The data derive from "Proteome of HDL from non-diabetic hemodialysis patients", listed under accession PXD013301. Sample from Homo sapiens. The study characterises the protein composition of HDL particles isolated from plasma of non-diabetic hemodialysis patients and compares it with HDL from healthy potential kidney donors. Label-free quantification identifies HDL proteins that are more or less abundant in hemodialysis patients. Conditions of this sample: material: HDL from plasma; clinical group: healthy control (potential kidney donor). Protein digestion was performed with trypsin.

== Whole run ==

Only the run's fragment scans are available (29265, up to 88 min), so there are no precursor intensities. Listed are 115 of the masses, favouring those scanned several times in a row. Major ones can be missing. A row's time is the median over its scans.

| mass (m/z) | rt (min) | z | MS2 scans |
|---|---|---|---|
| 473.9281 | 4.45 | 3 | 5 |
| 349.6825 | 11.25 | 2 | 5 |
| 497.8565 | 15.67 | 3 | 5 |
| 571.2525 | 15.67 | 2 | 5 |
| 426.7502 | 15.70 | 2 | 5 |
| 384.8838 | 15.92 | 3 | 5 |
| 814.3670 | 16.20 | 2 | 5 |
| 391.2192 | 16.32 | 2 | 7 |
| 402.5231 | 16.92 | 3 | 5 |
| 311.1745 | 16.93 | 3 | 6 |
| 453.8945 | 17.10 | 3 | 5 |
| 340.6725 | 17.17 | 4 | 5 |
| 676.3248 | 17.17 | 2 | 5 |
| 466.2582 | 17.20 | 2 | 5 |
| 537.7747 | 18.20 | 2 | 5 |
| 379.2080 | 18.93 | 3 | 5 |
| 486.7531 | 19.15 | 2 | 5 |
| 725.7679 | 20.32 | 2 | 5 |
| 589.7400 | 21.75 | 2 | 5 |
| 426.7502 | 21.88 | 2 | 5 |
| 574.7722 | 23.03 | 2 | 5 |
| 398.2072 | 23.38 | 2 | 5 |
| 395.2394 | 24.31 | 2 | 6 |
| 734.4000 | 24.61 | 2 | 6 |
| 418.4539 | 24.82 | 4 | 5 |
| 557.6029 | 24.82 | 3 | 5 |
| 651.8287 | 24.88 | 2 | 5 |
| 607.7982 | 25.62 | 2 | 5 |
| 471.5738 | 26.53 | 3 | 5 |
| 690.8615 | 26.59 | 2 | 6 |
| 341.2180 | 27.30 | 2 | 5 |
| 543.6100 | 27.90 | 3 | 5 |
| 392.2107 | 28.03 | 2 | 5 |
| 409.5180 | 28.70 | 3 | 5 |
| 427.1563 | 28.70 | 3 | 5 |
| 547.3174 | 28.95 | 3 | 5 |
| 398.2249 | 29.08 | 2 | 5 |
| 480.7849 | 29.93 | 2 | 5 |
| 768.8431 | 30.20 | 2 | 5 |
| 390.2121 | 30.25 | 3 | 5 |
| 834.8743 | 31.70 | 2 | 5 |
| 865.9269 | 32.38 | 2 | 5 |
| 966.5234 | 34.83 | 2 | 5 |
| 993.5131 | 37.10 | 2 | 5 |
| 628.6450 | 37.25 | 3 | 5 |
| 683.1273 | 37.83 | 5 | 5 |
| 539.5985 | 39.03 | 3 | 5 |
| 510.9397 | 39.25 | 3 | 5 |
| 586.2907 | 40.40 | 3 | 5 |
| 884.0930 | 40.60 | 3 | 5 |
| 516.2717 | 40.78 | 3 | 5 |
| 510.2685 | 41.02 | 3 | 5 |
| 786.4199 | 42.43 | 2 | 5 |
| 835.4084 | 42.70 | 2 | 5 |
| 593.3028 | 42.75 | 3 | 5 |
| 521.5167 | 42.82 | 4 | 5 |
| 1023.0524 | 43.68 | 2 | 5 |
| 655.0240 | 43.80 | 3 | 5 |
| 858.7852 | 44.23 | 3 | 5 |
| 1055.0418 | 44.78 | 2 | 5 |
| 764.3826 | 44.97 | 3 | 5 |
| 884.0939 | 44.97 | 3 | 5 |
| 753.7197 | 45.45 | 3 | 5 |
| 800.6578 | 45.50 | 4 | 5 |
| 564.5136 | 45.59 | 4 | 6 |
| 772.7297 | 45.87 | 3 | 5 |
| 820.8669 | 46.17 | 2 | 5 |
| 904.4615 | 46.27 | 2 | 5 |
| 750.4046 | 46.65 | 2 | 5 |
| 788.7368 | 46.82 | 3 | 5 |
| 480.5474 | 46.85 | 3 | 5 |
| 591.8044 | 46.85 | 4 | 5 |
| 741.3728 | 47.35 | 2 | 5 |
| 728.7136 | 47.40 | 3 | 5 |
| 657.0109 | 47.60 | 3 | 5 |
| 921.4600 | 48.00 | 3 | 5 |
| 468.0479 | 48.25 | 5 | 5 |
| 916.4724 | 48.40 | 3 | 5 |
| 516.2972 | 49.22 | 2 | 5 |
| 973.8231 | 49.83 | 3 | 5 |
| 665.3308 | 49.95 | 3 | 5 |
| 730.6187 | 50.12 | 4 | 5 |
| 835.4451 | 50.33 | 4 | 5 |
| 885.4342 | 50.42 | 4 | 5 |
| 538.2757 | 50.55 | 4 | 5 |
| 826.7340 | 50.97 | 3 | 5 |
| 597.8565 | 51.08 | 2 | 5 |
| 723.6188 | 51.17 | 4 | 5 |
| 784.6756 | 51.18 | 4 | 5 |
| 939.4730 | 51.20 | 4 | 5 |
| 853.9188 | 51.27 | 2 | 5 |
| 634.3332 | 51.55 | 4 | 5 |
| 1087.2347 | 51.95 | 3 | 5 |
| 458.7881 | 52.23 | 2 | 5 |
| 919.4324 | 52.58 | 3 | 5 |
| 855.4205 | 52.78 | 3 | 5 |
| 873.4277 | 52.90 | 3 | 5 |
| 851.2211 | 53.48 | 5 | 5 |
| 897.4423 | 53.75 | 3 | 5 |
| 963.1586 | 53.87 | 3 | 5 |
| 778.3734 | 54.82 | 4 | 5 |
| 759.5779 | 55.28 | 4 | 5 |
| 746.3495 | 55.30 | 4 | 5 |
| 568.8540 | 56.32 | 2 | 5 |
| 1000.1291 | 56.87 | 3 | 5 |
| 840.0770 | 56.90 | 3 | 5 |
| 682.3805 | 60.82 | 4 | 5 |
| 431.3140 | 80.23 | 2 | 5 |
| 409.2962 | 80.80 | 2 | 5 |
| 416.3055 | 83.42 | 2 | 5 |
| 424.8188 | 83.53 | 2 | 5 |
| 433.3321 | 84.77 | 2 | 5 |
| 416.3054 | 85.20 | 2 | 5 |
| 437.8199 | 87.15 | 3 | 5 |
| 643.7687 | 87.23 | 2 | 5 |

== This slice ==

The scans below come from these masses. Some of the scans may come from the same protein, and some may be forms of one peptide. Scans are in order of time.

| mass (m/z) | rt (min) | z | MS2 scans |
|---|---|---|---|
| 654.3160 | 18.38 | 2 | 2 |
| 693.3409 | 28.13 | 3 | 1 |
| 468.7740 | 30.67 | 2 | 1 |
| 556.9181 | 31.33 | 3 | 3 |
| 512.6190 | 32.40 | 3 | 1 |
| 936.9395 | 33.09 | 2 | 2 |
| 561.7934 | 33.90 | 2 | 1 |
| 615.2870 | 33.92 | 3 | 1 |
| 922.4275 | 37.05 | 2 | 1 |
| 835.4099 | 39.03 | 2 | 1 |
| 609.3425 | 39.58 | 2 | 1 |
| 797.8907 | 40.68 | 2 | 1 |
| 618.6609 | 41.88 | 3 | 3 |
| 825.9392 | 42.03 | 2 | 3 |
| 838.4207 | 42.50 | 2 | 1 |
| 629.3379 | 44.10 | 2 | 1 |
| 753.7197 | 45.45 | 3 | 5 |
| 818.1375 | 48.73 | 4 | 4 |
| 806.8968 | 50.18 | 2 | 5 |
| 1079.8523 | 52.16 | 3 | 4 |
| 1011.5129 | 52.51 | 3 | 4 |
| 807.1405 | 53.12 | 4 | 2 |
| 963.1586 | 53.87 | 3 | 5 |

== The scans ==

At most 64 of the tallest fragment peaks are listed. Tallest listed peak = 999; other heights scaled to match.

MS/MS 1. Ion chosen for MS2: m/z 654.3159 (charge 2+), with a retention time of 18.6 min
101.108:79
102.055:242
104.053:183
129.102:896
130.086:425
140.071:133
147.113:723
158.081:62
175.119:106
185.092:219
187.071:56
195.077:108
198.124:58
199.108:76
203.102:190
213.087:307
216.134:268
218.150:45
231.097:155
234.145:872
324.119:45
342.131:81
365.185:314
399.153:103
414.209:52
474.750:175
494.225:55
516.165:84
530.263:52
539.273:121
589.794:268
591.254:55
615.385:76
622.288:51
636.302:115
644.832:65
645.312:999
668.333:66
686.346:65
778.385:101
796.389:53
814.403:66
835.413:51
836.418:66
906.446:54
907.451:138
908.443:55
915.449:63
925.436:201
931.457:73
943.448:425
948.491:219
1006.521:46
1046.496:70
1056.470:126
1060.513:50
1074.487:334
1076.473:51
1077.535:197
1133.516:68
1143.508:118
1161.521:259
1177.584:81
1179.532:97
Potential peptides:
- ETEGLRQEMSK: 99%
Protein: Apolipoprotein A-I (APOA1, P02647)
Fragment assignments: 147.113 y1 | 234.145 y2 | 365.185 y3 | 494.225 y4 | 622.288 y5 | 778.385 y6 | 948.491 y8 | 474.750 y8 2+ | 1077.535 y9 | 539.273 y9 2+ | 589.794 y10 2+ | 231.097 b2 | 686.346 b6 | 814.403 b7 | 943.448 b8 | 1074.487 b9 | 1161.521 b10 | 129.102 y1-H2O | 130.086 y1-NH3 | 216.134 y2-H2O | 931.457 y8-NH3 | 1060.513 y9-NH3 | 530.263 y9-H2O 2+ | 213.087 b2-H2O | 342.131 b3-H2O | 399.153 b4-H2O | 668.333 b6-H2O | 796.389 b7-H2O | 925.436 b8-H2O | 1056.470 b9-H2O | 1143.508 b10-H2O | 102.055 a1 | 203.102 a2 | 915.449 a8 | 1046.496 a9 | 645.312 precursor-H2O 2+ | 187.071 internal-EG | 414.209 internal-RQE | 101.108 Imm-K | 104.053 Imm-M

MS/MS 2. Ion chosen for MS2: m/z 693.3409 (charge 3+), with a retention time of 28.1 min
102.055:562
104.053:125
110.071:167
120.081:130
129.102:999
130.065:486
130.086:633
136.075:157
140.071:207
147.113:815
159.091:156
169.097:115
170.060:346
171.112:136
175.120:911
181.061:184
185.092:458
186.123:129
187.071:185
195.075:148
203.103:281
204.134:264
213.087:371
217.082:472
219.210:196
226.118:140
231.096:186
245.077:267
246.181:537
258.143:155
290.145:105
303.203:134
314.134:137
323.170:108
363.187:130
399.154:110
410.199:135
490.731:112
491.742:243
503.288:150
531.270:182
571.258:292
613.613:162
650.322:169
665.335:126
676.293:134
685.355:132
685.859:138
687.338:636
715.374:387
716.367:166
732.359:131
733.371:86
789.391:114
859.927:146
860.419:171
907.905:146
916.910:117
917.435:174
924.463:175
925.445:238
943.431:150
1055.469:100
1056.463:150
Potential peptides:
- ETEGLRQEMSKDLE[Carbamidomethyl]EVK: 10%
- ETEGLRQEMSKDLEE[Carbamidomethyl]VK: 10%
- ETEGLRQEMSKD[Carbamidomethyl]LEEVK: 10%
Protein: Apolipoprotein A-I (APOA1, P02647), if the peptide is right
Fragment assignments, taking the likeliest candidate: 147.113 y1 | 246.181 y2 | 789.391 y6 | 859.927 y14 2+ | 924.463 y15 2+ | 650.322 y16 3+ | 231.096 b2 | 943.431 b8 | 916.910 b15 2+ | 129.102 y1-H2O | 130.086 y1-NH3 | 213.087 b2-H2O | 399.154 b4-H2O | 925.445 b8-H2O | 1056.463 b9-H2O | 907.905 b15-H2O 2+ | 102.055 a1 | 203.103 a2 | 687.338 precursor-H2O 3+ | 104.053 Imm-M

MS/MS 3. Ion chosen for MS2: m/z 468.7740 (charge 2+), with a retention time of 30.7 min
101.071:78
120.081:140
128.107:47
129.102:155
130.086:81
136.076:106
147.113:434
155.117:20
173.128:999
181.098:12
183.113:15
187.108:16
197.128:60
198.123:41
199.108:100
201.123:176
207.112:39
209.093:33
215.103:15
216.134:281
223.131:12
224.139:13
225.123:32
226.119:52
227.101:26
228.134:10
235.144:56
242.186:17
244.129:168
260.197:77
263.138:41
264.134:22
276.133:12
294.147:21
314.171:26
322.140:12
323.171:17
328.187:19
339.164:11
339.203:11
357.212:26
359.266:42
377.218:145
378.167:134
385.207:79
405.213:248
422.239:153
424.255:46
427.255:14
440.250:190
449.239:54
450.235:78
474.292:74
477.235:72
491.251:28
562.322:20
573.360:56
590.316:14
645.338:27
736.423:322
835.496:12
Potential peptides:
- TVYVDVLK: 99%
Protein: Apolipoprotein A-I (APOA1, P02647)
Fragment assignments: 147.113 y1 | 260.197 y2 | 359.266 y3 | 474.292 y4 | 573.360 y5 | 736.423 y6 | 835.496 y7 | 201.123 b2 | 129.102 y1-H2O | 130.086 y1-NH3 | 242.186 y2-H2O | 183.113 b2-H2O | 173.128 a2 | 187.108 internal-VD-CO | 215.103 internal-VD | 235.144 internal-VY-CO | 263.138 internal-VY | 314.171 internal-VDV | 328.187 internal-DVL | 378.167 internal-YVD | 427.255 internal-VDVL | 477.235 internal-VYVD | 136.076 Imm-Y

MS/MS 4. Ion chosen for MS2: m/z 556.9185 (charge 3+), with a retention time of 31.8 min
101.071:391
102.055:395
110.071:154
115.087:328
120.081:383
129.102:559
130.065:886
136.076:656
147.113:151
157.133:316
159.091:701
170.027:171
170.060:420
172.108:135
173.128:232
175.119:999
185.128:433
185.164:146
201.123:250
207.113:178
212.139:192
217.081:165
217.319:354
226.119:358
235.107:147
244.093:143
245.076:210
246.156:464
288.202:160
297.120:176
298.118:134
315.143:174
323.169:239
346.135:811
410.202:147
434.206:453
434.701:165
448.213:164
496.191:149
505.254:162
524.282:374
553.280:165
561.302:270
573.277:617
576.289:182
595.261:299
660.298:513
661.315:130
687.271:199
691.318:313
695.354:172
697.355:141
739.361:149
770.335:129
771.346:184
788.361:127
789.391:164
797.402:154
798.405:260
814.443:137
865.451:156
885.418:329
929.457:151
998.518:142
Potential peptides:
- WQQDEPPQSPWDR: 99%
Protein: Apolipoprotein A-I (APOA1, P02647)
Fragment assignments: 175.119 y1 | 573.277 y4 | 660.298 y5 | 788.361 y6 | 885.418 y7 | 315.143 b2 | 687.271 b5 | 771.346 y6-NH3 | 434.206 y7-H2O 2+ | 434.701 y7-NH3 2+ | 298.118 b2-NH3 | 323.169 internal-PPQ | 410.202 internal-PPQS | 101.071 Imm-Q | 102.055 Imm-E | 159.091 Imm-W

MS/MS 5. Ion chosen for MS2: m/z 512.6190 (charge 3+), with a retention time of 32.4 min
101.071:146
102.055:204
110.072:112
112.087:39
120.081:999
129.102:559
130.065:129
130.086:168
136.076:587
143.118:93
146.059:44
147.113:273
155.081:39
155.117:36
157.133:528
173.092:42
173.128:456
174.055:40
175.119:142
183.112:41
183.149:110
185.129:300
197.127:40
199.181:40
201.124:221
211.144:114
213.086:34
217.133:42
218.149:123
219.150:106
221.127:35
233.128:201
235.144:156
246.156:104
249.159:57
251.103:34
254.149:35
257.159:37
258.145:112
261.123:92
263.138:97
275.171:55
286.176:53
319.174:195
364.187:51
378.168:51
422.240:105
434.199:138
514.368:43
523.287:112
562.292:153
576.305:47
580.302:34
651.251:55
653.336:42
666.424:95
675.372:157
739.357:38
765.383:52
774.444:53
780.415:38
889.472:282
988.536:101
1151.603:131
Potential peptides:
- LATVYVDVLKDSGR: 99%
Protein: Apolipoprotein A-I (APOA1, P02647)
Fragment assignments: 175.119 y1 | 319.174 y3 | 434.199 y4 | 562.292 y5 | 675.372 y6 | 774.444 y7 | 889.472 y8 | 988.536 y9 | 1151.603 y10 | 576.305 y10 2+ | 185.129 b2 | 286.176 b3 | 157.133 a2 | 364.187 internal-TVY | 378.168 internal-YVD | 112.087 Imm-R-NH3 | 136.076 Imm-Y

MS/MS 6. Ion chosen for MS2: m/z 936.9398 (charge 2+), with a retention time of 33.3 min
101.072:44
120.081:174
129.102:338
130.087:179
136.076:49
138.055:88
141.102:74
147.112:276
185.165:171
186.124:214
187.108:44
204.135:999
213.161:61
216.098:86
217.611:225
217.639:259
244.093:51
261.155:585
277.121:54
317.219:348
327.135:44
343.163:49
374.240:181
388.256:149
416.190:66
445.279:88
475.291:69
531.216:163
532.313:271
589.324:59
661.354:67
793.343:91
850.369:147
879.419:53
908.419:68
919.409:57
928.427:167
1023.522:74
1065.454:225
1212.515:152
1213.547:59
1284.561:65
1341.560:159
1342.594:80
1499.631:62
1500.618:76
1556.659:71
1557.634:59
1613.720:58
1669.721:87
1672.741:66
Potential peptides:
- DSGRD[Carbamidomethyl]YVSQFEGSALGK: 35%
Protein: Apolipoprotein A-I (APOA1, P02647), if the peptide is right
Fragment assignments: 147.112 y1 | 204.135 y2 | 317.219 y3 | 388.256 y4 | 475.291 y5 | 532.313 y6 | 661.354 y7 | 1023.522 y10 | 879.419 y16 2+ | 416.190 b4 | 850.369 b7 | 1065.454 b9 | 1212.515 b10 | 1341.560 b11 | 1556.659 b14 | 1669.721 b15 | 129.102 y1-H2O | 130.087 y1-NH3 | 186.124 y2-H2O | 187.108 y2-NH3 | 928.427 precursor-NH3 2+ | 216.098 internal-SQ | 101.072 Imm-Q | 120.081 Imm-F | 136.076 Imm-Y

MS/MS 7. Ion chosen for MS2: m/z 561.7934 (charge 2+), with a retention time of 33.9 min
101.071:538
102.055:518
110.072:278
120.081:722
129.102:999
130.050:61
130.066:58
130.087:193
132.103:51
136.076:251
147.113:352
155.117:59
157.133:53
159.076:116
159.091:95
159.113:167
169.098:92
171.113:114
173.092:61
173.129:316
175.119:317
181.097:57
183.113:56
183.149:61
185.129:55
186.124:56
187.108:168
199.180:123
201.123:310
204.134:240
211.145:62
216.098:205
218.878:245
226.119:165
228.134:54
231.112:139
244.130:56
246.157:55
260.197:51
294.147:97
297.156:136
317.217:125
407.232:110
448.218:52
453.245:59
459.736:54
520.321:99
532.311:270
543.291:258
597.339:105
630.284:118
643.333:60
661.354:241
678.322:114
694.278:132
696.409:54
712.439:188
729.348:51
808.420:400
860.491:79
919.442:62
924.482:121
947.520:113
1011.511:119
Potential peptides:
- VSQFEGSALGK: 99%
Protein: Apolipoprotein A-I (APOA1, P02647)
Fragment assignments: 147.113 y1 | 204.134 y2 | 317.217 y3 | 532.311 y6 | 661.354 y7 | 808.420 y8 | 187.108 b2 | 919.442 b9 | 129.102 y1-H2O | 130.087 y1-NH3 | 186.124 y2-H2O | 643.333 y7-H2O | 459.736 y9-H2O 2+ | 169.098 b2-H2O | 297.156 b3-H2O | 630.284 b6-H2O | 159.113 a2 | 216.098 internal-GSA | 101.071 Imm-Q | 102.055 Imm-E | 120.081 Imm-F

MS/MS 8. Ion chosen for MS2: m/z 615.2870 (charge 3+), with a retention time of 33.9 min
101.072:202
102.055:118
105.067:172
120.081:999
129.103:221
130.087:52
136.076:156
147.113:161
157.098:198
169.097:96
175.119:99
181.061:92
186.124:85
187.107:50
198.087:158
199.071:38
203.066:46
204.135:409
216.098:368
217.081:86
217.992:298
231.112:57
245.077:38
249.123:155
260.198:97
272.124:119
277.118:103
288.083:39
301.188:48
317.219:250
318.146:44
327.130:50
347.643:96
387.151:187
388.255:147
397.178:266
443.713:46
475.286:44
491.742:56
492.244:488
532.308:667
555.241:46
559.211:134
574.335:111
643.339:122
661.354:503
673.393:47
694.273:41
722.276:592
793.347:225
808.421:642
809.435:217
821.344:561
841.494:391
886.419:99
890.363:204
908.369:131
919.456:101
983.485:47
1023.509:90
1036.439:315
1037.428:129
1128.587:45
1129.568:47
Relative to scan 7, this peptide measures about 721.27 Da heavier. Recurring here: that scan's y1, y2, y3, y6, y7 and y8. Moved by the same mass: scan 7's b2 to 908.369 (b8 here).
Potential peptides:
- DS[Formyl]GRDYVSQFEGSALGK: 50%
- [Formyl]-DSGRDYVSQFEGSALGK: 20%
Protein: Apolipoprotein A-I (APOA1, P02647), if the peptide is right
Fragment assignments, taking the likeliest candidate: 147.113 y1 | 204.135 y2 | 317.219 y3 | 388.255 y4 | 475.286 y5 | 532.308 y6 | 661.354 y7 | 808.421 y8 | 1023.509 y10 | 288.083 b3 | 559.211 b5 | 722.276 b6 | 821.344 b7 | 908.369 b8 | 1036.439 b9 | 129.103 y1-H2O | 130.087 y1-NH3 | 186.124 y2-H2O | 187.107 y2-NH3 | 643.339 y7-H2O | 919.456 y9-NH3 | 890.363 b8-H2O | 203.066 a2 | 793.347 a7 | 198.087 internal-SQ-H2O | 216.098 internal-SQ | 249.123 internal-FE-CO | 277.118 internal-FE | 101.072 Imm-Q | 102.055 Imm-E | 120.081 Imm-F | 136.076 Imm-Y

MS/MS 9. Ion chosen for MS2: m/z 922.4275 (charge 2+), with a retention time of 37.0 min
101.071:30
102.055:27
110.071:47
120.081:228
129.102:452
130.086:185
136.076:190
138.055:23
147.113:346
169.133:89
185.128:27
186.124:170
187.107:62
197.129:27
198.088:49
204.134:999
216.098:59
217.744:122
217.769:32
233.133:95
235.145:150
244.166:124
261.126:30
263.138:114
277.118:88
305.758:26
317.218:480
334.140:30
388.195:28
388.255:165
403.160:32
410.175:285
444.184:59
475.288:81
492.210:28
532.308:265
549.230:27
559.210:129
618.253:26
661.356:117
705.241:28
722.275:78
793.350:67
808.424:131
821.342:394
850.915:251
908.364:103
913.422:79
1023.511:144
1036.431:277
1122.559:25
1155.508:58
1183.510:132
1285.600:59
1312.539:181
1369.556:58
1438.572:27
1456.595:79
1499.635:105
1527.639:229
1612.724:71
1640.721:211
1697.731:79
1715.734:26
Compared with scan 7, this peptide measures about 721.27 Da heavier. Recurring here: that scan's y1, y2, y3, y6, y7 and y8. Moved by the same mass: that scan's b2 to 908.364 (b8 here), b9 to 1640.721 (b15 here).
Potential peptides:
- [Formyl]-DSGRDYVSQFEGSALGK: 75%
- DS[Formyl]GRDYVSQFEGSALGK: 10%
Protein: Apolipoprotein A-I (APOA1, P02647)
Fragment assignments, taking the likeliest candidate: 147.113 y1 | 204.134 y2 | 317.218 y3 | 388.255 y4 | 475.288 y5 | 532.308 y6 | 661.356 y7 | 808.424 y8 | 1023.511 y10 | 850.915 y16 2+ | 444.184 b4 | 559.210 b5 | 722.275 b6 | 821.342 b7 | 908.364 b8 | 1036.431 b9 | 1183.510 b10 | 1312.539 b11 | 1369.556 b12 | 1456.595 b13 | 1527.639 b14 | 1640.721 b15 | 1697.731 b16 | 129.102 y1-H2O | 130.086 y1-NH3 | 186.124 y2-H2O | 187.107 y2-NH3 | 705.241 b6-NH3 | 1438.572 b13-H2O | 793.350 a7 | 1155.508 a10 | 1499.635 a14 | 1612.724 a15 | 913.422 precursor-H2O 2+ | 185.128 internal-AL | 198.088 internal-SQ-H2O | 216.098 internal-SQ | 235.145 internal-YV-CO | 263.138 internal-YV | 277.118 internal-FE | 334.140 internal-FEG | 492.210 internal-SQFE | 101.071 Imm-Q | 102.055 Imm-E | 120.081 Imm-F | 136.076 Imm-Y

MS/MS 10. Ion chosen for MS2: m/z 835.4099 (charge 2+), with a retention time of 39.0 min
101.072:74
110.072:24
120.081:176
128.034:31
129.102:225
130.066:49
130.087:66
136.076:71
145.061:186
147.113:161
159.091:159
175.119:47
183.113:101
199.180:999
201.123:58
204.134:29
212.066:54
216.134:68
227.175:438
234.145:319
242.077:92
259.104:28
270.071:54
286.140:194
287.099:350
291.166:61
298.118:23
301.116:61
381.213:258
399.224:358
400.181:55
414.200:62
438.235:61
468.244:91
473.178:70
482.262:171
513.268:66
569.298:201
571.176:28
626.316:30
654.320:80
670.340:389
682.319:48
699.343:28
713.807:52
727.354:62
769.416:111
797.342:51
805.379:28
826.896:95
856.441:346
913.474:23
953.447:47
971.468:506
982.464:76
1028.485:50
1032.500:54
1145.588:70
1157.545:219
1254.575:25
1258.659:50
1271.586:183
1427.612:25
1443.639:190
Potential peptides:
- LLD[Carbamidomethyl]NWDSVTSTFSK: 90%
Protein: Apolipoprotein A-I (APOA1, P02647)
Fragment assignments: 147.113 y1 | 234.145 y2 | 381.213 y3 | 482.262 y4 | 569.298 y5 | 670.340 y6 | 769.416 y7 | 856.441 y8 | 971.468 y9 | 1157.545 y10 | 1271.586 y11 | 1443.639 y12 | 227.175 b2 | 399.224 b3 | 513.268 b4 | 699.343 b5 | 129.102 y1-H2O | 130.087 y1-NH3 | 216.134 y2-H2O | 713.807 y12-NH3 2+ | 682.319 b5-NH3 | 797.342 b6-NH3 | 982.464 b8-H2O | 199.180 a2 | 826.896 precursor-NH3 2+ | 183.113 internal-VT-H2O | 201.123 internal-VT | 259.104 internal-D[Carbamidomethyl]N-CO | 286.140 internal-LD[Carbamidomethyl] | 287.099 internal-D[Carbamidomethyl]N | 400.181 internal-LD[Carbamidomethyl]N | 473.178 internal-D[Carbamidomethyl]NW | 120.081 Imm-F | 159.091 Imm-W

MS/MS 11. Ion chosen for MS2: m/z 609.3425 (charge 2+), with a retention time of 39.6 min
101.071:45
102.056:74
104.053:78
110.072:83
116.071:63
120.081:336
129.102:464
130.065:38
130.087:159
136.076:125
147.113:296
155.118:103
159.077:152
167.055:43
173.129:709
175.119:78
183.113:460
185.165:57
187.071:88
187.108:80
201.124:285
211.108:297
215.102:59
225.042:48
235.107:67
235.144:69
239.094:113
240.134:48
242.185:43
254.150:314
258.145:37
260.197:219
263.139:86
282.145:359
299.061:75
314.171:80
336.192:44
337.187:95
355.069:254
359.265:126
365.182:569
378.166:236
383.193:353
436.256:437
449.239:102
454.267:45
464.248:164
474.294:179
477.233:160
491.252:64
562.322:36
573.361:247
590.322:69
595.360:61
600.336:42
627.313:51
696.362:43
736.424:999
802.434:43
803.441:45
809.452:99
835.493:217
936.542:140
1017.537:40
Compared with scan 3, this peptide measures about 281.14 Da heavier. Shared peaks include that scan's y1, y2, y3, y4, y5, y6 and y7.
Potential peptides:
- D[Dehydrated]LATVYVDVLK: 90%
Protein: Apolipoprotein A-I (APOA1, P02647)
Fragment assignments: 147.113 y1 | 260.197 y2 | 359.265 y3 | 474.294 y4 | 573.361 y5 | 736.424 y6 | 835.493 y7 | 936.542 y8 | 211.108 b2 | 282.145 b3 | 383.193 b4 | 129.102 y1-H2O | 130.087 y1-NH3 | 242.185 y2-H2O | 365.182 b4-H2O | 464.248 b5-H2O | 627.313 b6-H2O | 183.113 a2 | 254.150 a3 | 600.336 precursor-H2O 2+ | 173.129 internal-TV-CO | 187.108 internal-VD-CO | 201.124 internal-TV | 215.102 internal-VD | 235.144 internal-VY-CO | 263.139 internal-VY | 314.171 internal-VDV | 378.166 internal-YVD | 477.233 internal-VYVD | 136.076 Imm-Y

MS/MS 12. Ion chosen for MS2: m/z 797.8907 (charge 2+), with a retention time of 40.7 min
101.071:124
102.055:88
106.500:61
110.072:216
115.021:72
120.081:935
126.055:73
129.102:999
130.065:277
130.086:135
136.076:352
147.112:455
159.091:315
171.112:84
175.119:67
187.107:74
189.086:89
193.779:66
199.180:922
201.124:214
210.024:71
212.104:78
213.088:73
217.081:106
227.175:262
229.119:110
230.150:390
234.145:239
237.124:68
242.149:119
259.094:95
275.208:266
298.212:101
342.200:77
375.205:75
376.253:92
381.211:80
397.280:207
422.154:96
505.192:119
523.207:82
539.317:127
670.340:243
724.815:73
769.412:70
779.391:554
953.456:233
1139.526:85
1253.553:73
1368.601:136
Compared with scan 10, the neutral mass is about 75.04 Da lighter. Shared peaks include that scan's b2, y1, y2, y3, y6 and y7. Moved by the same mass: that scan's y12 to 1368.601.
Potential peptides:
- LLDNWD[Dehydrated]SVTSTFSK: 65%
- LLDNWDS[Dehydrated]VTSTFSK: 25%
Protein: Apolipoprotein A-I (APOA1, P02647)
Fragment assignments, taking the likeliest candidate: 147.112 y1 | 234.145 y2 | 381.211 y3 | 670.340 y6 | 769.412 y7 | 953.456 y9 | 1139.526 y10 | 1368.601 y12 | 227.175 b2 | 342.200 b3 | 129.102 y1-H2O | 130.086 y1-NH3 | 199.180 a2 | 187.107 internal-SV | 189.086 internal-TS | 201.124 internal-VT | 229.119 internal-LD | 120.081 Imm-F | 159.091 Imm-W

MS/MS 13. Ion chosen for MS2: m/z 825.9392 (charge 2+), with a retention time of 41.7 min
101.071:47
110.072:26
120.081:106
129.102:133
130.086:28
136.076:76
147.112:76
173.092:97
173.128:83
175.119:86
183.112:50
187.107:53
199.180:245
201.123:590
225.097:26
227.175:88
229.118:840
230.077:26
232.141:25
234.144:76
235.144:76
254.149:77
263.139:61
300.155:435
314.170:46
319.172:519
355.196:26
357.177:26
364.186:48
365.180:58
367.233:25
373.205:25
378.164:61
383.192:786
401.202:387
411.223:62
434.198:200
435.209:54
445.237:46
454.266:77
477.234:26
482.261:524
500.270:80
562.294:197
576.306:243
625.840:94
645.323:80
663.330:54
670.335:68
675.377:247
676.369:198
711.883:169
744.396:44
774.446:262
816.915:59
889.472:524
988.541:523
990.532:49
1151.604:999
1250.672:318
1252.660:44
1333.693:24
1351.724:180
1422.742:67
Against scan 5, the neutral mass is about 115.03 Da heavier. Shared peaks include that scan's y4, y5, y6, y7, y8, y9, y10 and y10 2+. Moved by the same mass: scan 5's b2 to 300.155 (b3 here), b3 to 401.202 (b4 here).
Potential peptides:
- DLATVYVDVLKDSGR: 99%
Protein: Apolipoprotein A-I (APOA1, P02647)
Fragment assignments: 175.119 y1 | 232.141 y2 | 319.172 y3 | 434.198 y4 | 562.294 y5 | 675.377 y6 | 774.446 y7 | 889.472 y8 | 445.237 y8 2+ | 988.541 y9 | 1151.604 y10 | 576.306 y10 2+ | 1250.672 y11 | 625.840 y11 2+ | 1351.724 y12 | 676.369 y12 2+ | 711.883 y13 2+ | 229.118 b2 | 300.155 b3 | 401.202 b4 | 500.270 b5 | 663.330 b6 | 383.192 b4-H2O | 482.261 b5-H2O | 645.323 b6-H2O | 744.396 b7-H2O | 201.123 a2 | 373.205 a4 | 173.092 internal-AT | 235.144 internal-VY-CO | 263.139 internal-VY | 314.170 internal-VDV | 364.186 internal-TVY | 378.164 internal-YVD | 477.234 internal-VYVD | 136.076 Imm-Y

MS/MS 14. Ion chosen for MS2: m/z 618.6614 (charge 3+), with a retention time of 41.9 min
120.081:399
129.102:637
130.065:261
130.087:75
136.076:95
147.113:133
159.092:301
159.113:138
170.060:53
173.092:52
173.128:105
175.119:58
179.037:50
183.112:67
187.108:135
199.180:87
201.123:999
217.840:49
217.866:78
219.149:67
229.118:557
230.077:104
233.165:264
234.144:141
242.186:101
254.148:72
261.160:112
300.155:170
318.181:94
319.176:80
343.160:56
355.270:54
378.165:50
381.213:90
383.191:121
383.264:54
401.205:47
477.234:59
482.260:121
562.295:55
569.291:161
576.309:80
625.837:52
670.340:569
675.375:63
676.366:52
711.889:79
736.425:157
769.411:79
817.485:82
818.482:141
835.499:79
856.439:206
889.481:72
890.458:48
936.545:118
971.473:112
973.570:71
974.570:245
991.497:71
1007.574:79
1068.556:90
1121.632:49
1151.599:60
Relative to scan 10, the neutral mass is about 184.16 Da heavier. Shared peaks include scan 10's y2, y3, y4, y5, y6, y7, y8 and y9.
Potential peptides:
- LKLLDNWDSVTSTFSK: 99%
Protein: Apolipoprotein A-I (APOA1, P02647)
Fragment assignments: 147.113 y1 | 234.144 y2 | 381.213 y3 | 482.260 y4 | 569.291 y5 | 670.340 y6 | 769.411 y7 | 856.439 y8 | 971.473 y9 | 242.186 b2 | 355.270 b3 | 129.102 y1-H2O | 130.087 y1-NH3 | 477.234 y9-H2O 2+ | 343.160 internal-LDN | 120.081 Imm-F | 159.092 Imm-W

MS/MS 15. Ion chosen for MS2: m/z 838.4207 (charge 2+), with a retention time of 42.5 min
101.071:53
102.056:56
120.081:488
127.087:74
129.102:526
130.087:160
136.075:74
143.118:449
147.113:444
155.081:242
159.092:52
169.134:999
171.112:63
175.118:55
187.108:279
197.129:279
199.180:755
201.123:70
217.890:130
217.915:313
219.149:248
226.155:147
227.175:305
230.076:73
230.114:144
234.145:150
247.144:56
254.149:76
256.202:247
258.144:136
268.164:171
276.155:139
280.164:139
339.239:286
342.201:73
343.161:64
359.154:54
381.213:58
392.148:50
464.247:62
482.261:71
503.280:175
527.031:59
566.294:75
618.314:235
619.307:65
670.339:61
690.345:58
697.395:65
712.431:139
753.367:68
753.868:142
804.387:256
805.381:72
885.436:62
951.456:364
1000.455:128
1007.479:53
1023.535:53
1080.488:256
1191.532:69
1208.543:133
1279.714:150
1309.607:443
Potential peptides:
- LGPVTQEFWDNLEK: 99%
Protein: Apolipoprotein A-I (APOA1, P02647)
Fragment assignments: 147.113 y1 | 276.155 y2 | 503.280 y4 | 618.314 y5 | 804.387 y6 | 951.456 y7 | 1080.488 y8 | 1208.543 y9 | 1309.607 y10 | 753.367 y12 2+ | 171.112 b2 | 268.164 b3 | 129.102 y1-H2O | 130.087 y1-NH3 | 258.144 y2-H2O | 1191.532 y9-NH3 | 143.118 a2 | 254.149 internal-GPV | 343.161 internal-DNL | 359.154 internal-TQE | 101.071 Imm-Q | 102.056 Imm-E | 120.081 Imm-F | 159.092 Imm-W

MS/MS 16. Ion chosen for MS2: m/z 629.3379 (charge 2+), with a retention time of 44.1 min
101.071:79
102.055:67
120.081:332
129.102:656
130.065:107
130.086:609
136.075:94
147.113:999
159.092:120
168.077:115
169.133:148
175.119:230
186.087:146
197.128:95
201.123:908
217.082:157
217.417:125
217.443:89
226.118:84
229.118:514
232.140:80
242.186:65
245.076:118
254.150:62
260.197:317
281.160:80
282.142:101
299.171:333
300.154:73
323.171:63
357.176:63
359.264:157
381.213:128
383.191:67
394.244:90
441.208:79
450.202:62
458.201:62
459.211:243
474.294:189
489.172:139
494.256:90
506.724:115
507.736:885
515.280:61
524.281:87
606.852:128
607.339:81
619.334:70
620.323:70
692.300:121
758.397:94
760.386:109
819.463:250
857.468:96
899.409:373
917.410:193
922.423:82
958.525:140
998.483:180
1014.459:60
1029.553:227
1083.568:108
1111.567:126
Relative to scan 11, the neutral mass is about 39.99 Da heavier. The peaks in common include that scan's y1, y2 and y3.
Potential peptides:
- DLATVYVDVLK with a sodium ion in place of a proton (+21.982 Da) (unlocalised): 90%
Protein: Apolipoprotein A-I (APOA1, P02647)
Fragment assignments: 147.113 y1 | 260.197 y2 | 359.264 y3 | 758.397 y6 | 857.468 y7 | 958.525 y8 | 1029.553 y9 | 515.280 y9 2+ | 229.118 b2 | 300.154 b3 | 899.409 b8 | 998.483 b9 | 1111.567 b10 | 129.102 y1-H2O | 130.086 y1-NH3 | 242.186 y2-H2O | 282.142 b3-H2O | 383.191 b4-H2O | 201.123 a2 | 1083.568 a10 | 620.323 precursor-H2O 2+ | 136.075 Imm-Y

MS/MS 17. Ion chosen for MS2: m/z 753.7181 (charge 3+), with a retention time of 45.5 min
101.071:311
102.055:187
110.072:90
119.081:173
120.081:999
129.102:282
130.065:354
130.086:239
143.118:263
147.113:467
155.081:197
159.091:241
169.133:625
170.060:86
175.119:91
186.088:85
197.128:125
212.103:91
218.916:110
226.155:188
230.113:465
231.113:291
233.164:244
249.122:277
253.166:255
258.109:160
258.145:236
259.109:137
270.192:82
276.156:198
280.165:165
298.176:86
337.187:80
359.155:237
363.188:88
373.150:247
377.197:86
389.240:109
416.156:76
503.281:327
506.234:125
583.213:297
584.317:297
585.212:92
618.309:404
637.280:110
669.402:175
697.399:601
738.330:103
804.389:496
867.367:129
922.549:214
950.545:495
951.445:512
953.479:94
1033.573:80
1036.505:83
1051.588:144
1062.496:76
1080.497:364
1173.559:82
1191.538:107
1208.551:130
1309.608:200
Against scan 15, this peptide measures about 583.31 Da heavier. Shared peaks include that scan's y2, y4, y5, y6, y7, y8, y9 and y10.
Potential peptides:
- LRE[Carbamidomethyl]QLGPVTQEFWDNLEK: 70%
Protein: Apolipoprotein A-I (APOA1, P02647), if the peptide is right
Fragment assignments: 147.113 y1 | 276.156 y2 | 389.240 y3 | 503.281 y4 | 618.309 y5 | 804.389 y6 | 951.445 y7 | 1080.497 y8 | 1208.551 y9 | 1309.608 y10 | 270.192 b2 | 584.317 b4 | 697.399 b5 | 950.545 b8 | 1051.588 b9 | 129.102 y1-H2O | 130.086 y1-NH3 | 258.145 y2-H2O | 1062.496 y8-H2O | 1191.538 y9-NH3 | 253.166 b2-NH3 | 1033.573 b9-H2O | 669.402 a5 | 922.549 a8 | 155.081 internal-GP | 169.133 internal-PV-CO | 197.128 internal-PV | 212.103 internal-TQ-H2O | 230.113 internal-TQ | 258.109 internal-QE | 280.165 internal-PVT-H2O | 298.176 internal-PVT | 359.155 internal-TQE | 416.156 internal-WDN | 101.071 Imm-Q | 102.055 Imm-E | 120.081 Imm-F | 159.091 Imm-W

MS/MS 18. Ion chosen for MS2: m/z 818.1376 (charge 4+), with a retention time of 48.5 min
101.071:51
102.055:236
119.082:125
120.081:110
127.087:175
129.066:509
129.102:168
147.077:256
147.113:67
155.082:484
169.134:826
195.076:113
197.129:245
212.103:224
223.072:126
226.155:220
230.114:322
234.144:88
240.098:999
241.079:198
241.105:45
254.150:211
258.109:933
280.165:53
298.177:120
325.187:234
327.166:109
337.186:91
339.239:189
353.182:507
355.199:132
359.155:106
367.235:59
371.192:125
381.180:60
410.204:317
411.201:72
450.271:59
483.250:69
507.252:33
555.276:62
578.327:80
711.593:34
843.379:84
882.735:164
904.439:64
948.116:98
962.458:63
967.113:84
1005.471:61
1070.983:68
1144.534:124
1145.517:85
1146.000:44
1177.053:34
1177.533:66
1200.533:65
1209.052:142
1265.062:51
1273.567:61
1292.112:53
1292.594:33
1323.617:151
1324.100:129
Potential peptides:
- EQLGPVTQEFW[Dioxidation]DNLEKETEGLRQEM[Oxidation]SK: 40%
Protein: Apolipoprotein A-I (APOA1, P02647), if the peptide is right
Fragment assignments: 147.113 y1 | 234.144 y2 | 381.180 y3 | 1323.617 y11 | 904.439 y15 2+ | 1070.983 y17 2+ | 1144.534 y18 2+ | 1209.052 y19 2+ | 882.735 y21 3+ | 948.116 y23 3+ | 967.113 y24 3+ | 258.109 b2 | 371.192 b3 | 129.102 y1-H2O | 1177.533 y10-NH3 | 1177.053 y19-CH4SO 2+ | 1200.533 y19-NH3 2+ | 240.098 b2-H2O | 241.079 b2-NH3 | 353.182 b3-H2O | 410.204 b4-H2O | 507.252 b5-H2O | 102.055 a1 | 230.114 a2 | 127.087 internal-GP-CO | 155.082 internal-GP | 169.134 internal-PV-CO | 197.129 internal-PV | 254.150 internal-GPV | 280.165 internal-PVT-H2O | 298.177 internal-PVT | 355.199 internal-GPVT | 359.155 internal-TQE | 367.235 internal-LGPV | 555.276 internal-PVTQE | 101.071 Imm-Q | 120.081 Imm-F

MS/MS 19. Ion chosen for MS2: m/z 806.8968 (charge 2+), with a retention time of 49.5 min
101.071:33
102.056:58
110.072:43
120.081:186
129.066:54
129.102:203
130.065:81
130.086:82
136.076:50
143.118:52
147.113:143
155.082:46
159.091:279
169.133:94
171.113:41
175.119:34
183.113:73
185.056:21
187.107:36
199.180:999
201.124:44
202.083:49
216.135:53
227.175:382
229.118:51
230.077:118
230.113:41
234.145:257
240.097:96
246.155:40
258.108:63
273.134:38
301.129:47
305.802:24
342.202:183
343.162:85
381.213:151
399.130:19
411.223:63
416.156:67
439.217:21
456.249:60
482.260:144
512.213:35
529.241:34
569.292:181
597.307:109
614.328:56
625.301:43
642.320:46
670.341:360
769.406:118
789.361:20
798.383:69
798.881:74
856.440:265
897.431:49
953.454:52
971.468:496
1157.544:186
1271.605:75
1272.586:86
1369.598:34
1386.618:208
Against scan 10, this peptide measures about 57.03 Da lighter. Shared peaks include scan 10's y3, y4, y5, y6, y7, y8, y9 and y10. Moved by the same mass: scan 10's b3 to 342.202, b4 to 456.249, b5 to 642.320, y12 to 1386.618.
Potential peptides:
- LLDNWDSVTSTFSK: 99%
Protein: Apolipoprotein A-I (APOA1, P02647)
Fragment assignments: 147.113 y1 | 234.145 y2 | 381.213 y3 | 482.260 y4 | 569.292 y5 | 670.341 y6 | 769.406 y7 | 856.440 y8 | 971.468 y9 | 1157.544 y10 | 1386.618 y12 | 227.175 b2 | 342.202 b3 | 456.249 b4 | 642.320 b5 | 129.102 y1-H2O | 130.086 y1-NH3 | 216.135 y2-H2O | 953.454 y9-H2O | 1369.598 y12-NH3 | 439.217 b4-NH3 | 625.301 b5-NH3 | 199.180 a2 | 614.328 a5 | 798.383 precursor-NH3 2+ | 183.113 internal-VT-H2O | 187.107 internal-SV | 201.124 internal-VT | 202.083 internal-DN-CO | 229.118 internal-LD | 230.077 internal-DN | 273.134 internal-NW-CO | 301.129 internal-NW | 343.162 internal-LDN | 416.156 internal-DNW | 529.241 internal-LDNW | 120.081 Imm-F | 159.091 Imm-W | 798.881 precursor-NH3 2+ 13C

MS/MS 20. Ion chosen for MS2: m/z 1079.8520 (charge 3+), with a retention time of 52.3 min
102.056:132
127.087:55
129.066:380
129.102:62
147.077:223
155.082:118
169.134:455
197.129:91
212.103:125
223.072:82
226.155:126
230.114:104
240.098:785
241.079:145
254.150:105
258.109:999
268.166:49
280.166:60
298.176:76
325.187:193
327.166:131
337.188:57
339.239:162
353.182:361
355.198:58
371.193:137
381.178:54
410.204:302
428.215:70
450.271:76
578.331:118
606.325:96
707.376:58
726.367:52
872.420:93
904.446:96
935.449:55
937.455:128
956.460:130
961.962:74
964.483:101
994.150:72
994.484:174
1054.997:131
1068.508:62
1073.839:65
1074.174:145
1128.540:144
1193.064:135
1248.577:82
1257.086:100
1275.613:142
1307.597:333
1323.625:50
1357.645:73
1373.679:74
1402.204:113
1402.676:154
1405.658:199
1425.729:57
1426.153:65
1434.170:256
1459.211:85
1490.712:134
Potential peptides:
- EQLGPVTQEFWDNLEKETEGLRQEM[Oxidation]SK: 99%
Protein: Apolipoprotein A-I (APOA1, P02647)
Fragment assignments: 381.178 y3 | 964.483 y8 | 1323.625 y11 | 726.367 y12 2+ | 904.446 y15 2+ | 961.962 y16 2+ | 1054.997 y17 2+ | 1128.540 y18 2+ | 1193.064 y19 2+ | 1257.086 y20 2+ | 1307.597 y21 2+ | 1405.658 y23 2+ | 1434.170 y24 2+ | 956.460 y24 3+ | 1490.712 y25 2+ | 994.150 y25 3+ | 258.109 b2 | 371.193 b3 | 428.215 b4 | 129.102 y1-H2O | 1248.577 y20-NH3 2+ | 1275.613 y21-CH4SO 2+ | 1373.679 y23-CH4SO 2+ | 240.098 b2-H2O | 241.079 b2-NH3 | 353.182 b3-H2O | 410.204 b4-H2O | 606.325 b6-H2O | 707.376 b7-H2O | 102.056 a1 | 230.114 a2 | 1073.839 precursor-H2O 3+ | 1074.174 precursor-NH3 3+ | 127.087 internal-GP-CO | 155.082 internal-GP | 169.134 internal-PV-CO | 197.129 internal-PV | 254.150 internal-GPV | 268.166 internal-LGP | 280.166 internal-PVT-H2O | 298.176 internal-PVT | 355.198 internal-GPVT | 994.484 y25 3+ 13C

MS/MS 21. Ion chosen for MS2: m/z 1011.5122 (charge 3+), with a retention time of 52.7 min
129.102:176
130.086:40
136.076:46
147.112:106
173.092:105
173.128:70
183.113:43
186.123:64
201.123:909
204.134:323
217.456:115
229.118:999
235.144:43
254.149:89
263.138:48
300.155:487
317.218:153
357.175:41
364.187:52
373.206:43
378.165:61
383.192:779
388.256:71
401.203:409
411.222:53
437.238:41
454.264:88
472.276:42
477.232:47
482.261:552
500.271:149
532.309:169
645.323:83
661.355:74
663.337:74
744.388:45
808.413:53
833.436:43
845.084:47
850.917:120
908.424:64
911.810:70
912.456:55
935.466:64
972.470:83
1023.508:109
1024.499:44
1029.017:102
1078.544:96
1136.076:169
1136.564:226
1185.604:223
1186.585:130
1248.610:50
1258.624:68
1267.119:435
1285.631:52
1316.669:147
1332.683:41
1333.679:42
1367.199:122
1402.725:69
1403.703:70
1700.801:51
Compared with scan 13, this peptide measures about 1381.65 Da heavier. Recurring here: scan 13's b2, b3, b4, b5 and b6. Shifted by that mass, divided by the ion's charge: scan 13's y3 to 1700.801 (y16 here), y8 2+ to 1136.076 (y21 2+ here), y10 2+ to 1267.119 (y23 2+ here), y11 2+ to 1316.669 (y24 2+ here), y12 2+ to 1367.199 (y25 2+ here).
Potential peptides:
- DLATVYVDVLKDSGRDYVSQFEGSALGK: 99%
Protein: Apolipoprotein A-I (APOA1, P02647)
Fragment assignments: 147.112 y1 | 204.134 y2 | 317.218 y3 | 388.256 y4 | 532.309 y6 | 661.355 y7 | 808.413 y8 | 1023.508 y10 | 1285.631 y12 | 1700.801 y16 | 850.917 y16 2+ | 908.424 y17 2+ | 972.470 y18 2+ | 1029.017 y19 2+ | 1078.544 y20 2+ | 1136.076 y21 2+ | 1185.604 y22 2+ | 1267.119 y23 2+ | 1316.669 y24 2+ | 1367.199 y25 2+ | 1402.725 y26 2+ | 229.118 b2 | 300.155 b3 | 401.203 b4 | 500.271 b5 | 663.337 b6 | 1332.683 b12 | 1186.585 b21 2+ | 129.102 y1-H2O | 130.086 y1-NH3 | 186.123 y2-H2O | 1258.624 y23-NH3 2+ | 383.192 b4-H2O | 482.261 b5-H2O | 645.323 b6-H2O | 744.388 b7-H2O | 201.123 a2 | 373.206 a4 | 472.276 a5 | 173.092 internal-AT | 235.144 internal-VY-CO | 263.138 internal-VY | 364.187 internal-TVY | 378.165 internal-YVD | 477.232 internal-VYVD | 136.076 Imm-Y | 1333.679 b12 13C

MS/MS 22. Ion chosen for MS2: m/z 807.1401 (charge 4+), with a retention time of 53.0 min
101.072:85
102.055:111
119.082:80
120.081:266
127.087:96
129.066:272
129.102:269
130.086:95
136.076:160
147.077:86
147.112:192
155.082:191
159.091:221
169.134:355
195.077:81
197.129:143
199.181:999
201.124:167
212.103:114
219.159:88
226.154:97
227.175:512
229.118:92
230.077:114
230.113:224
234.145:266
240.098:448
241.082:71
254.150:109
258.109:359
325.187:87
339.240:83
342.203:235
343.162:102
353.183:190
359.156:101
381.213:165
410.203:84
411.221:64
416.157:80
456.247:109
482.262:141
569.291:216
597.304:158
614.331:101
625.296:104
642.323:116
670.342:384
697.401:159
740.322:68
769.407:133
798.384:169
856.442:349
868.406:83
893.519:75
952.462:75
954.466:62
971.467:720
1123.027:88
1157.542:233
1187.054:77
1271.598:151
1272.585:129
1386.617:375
Potential peptides:
- EQLGPVTQEFW[Trp->Kynurenin]DNLEKETEGLRQEMSK: 30%
Protein: Apolipoprotein A-I (APOA1, P02647), if the peptide is right
Fragment assignments: 147.112 y1 | 234.145 y2 | 1187.054 y19 2+ | 952.462 y24 3+ | 258.109 b2 | 954.466 b24 3+ | 129.102 y1-H2O | 130.086 y1-NH3 | 240.098 b2-H2O | 241.082 b2-NH3 | 353.183 b3-H2O | 410.203 b4-H2O | 102.055 a1 | 230.113 a2 | 254.150 internal-GPV | 343.162 internal-DNL | 359.156 internal-TQE | 101.072 Imm-Q | 120.081 Imm-F | 159.091 Imm-W

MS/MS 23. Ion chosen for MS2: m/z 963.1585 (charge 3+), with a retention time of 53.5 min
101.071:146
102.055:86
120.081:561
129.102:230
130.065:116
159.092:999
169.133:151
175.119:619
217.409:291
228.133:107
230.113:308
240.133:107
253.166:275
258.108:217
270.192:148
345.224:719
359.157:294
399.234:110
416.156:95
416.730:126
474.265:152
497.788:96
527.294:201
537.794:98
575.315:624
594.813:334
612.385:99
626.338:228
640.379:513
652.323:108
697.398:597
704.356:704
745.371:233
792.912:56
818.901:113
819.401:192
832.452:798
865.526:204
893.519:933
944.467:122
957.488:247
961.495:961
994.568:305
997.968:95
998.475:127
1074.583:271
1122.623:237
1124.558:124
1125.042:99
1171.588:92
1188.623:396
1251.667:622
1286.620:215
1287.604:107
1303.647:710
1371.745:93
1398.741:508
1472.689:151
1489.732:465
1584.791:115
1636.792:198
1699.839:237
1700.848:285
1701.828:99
Potential peptides:
- LREQLGPVTQEFWDNLEKETEGLR: 99%
Protein: Apolipoprotein A-I (APOA1, P02647)
Fragment assignments: 175.119 y1 | 345.224 y3 | 474.265 y4 | 575.315 y5 | 704.356 y6 | 832.452 y7 | 416.730 y7 2+ | 961.495 y8 | 1074.583 y9 | 537.794 y9 2+ | 1188.623 y10 | 594.813 y10 2+ | 1303.647 y11 | 652.323 y11 2+ | 1489.732 y12 | 745.371 y12 2+ | 1636.792 y13 | 818.901 y13 2+ | 997.968 y16 2+ | 1124.558 y19 2+ | 270.192 b2 | 399.234 b3 | 527.294 b4 | 640.379 b5 | 697.398 b6 | 893.519 b8 | 994.568 b9 | 497.788 b9 2+ | 1122.623 b10 | 1251.667 b11 | 626.338 b11 2+ | 1398.741 b12 | 792.912 b13 2+ | 1699.839 b14 | 944.467 y8-NH3 | 1171.588 y10-NH3 | 1286.620 y11-NH3 | 1472.689 y12-NH3 | 253.166 b2-NH3 | 612.385 a5 | 865.526 a8 | 957.488 precursor-NH3 3+ | 228.133 internal-NL | 230.113 internal-TQ | 258.108 internal-EQ | 359.157 internal-TQE | 416.156 internal-WDN | 101.071 Imm-Q | 102.055 Imm-E | 120.081 Imm-F | 159.092 Imm-W | 819.401 y13 2+ 13C | 998.475 y16 2+ 13C | 1700.848 b14 13C

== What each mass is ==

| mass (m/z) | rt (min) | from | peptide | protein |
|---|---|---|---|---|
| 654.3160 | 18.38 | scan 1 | ETEGLRQEMSK | APOA1 |
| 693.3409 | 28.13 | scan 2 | ETEGLRQEMSKDLE[Carbamidomethyl]EVK (only a guess) | APOA1, if the peptide is right |
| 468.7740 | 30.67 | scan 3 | TVYVDVLK | APOA1 |
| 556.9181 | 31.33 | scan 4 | WQQDEPPQSPWDR | APOA1 |
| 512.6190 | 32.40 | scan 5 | LATVYVDVLKDSGR | APOA1 |
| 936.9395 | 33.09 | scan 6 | DSGRD[Carbamidomethyl]YVSQFEGSALGK (only a guess) | APOA1, if the peptide is right |
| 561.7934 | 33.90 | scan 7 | VSQFEGSALGK | APOA1 |
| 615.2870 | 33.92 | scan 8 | DS[Formyl]GRDYVSQFEGSALGK (uncertain) | APOA1, if the peptide is right |
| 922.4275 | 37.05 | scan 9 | [Formyl]-DSGRDYVSQFEGSALGK (site uncertain) | APOA1 |
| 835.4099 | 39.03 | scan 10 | LLD[Carbamidomethyl]NWDSVTSTFSK | APOA1 |
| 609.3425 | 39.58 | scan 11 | D[Dehydrated]LATVYVDVLK | APOA1 |
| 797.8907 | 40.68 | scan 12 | LLDNWD[Dehydrated]SVTSTFSK (site uncertain) | APOA1 |
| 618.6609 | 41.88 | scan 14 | LKLLDNWDSVTSTFSK | APOA1 |
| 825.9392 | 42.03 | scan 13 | DLATVYVDVLKDSGR | APOA1 |
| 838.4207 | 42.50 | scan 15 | LGPVTQEFWDNLEK | APOA1 |
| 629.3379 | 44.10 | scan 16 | DLATVYVDVLK and a sodium ion in place of a proton (+21.982 Da), position not fixed by the fragments | APOA1 |
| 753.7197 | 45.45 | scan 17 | LRE[Carbamidomethyl]QLGPVTQEFWDNLEK (uncertain) | APOA1, if the peptide is right |
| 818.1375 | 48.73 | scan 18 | EQLGPVTQEFW[Dioxidation]DNLEKETEGLRQEM[Oxidation]SK (only a guess) | APOA1, if the peptide is right |
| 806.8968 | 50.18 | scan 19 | LLDNWDSVTSTFSK | APOA1 |
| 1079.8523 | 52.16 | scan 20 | EQLGPVTQEFWDNLEKETEGLRQEM[Oxidation]SK | APOA1 |
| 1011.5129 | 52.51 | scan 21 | DLATVYVDVLKDSGRDYVSQFEGSALGK | APOA1 |
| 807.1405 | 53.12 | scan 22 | EQLGPVTQEFW[Trp->Kynurenin]DNLEKETEGLRQEMSK (only a guess) | APOA1, if the peptide is right |
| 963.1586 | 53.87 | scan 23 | LREQLGPVTQEFWDNLEKETEGLR | APOA1 |

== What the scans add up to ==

- Scans 1, 3, 4, 5, 7, 9, 10, 11, 12, 13, 14, 15, 16, 19, 20, 21 and 23: 14 peptides of Apolipoprotein A-I (APOA1, P02647). These scans cover residues 22-34, 37-64 and 68-112 of its 267 residues. Scans 2, 6, 8, 17, 18 and 22 may belong here too.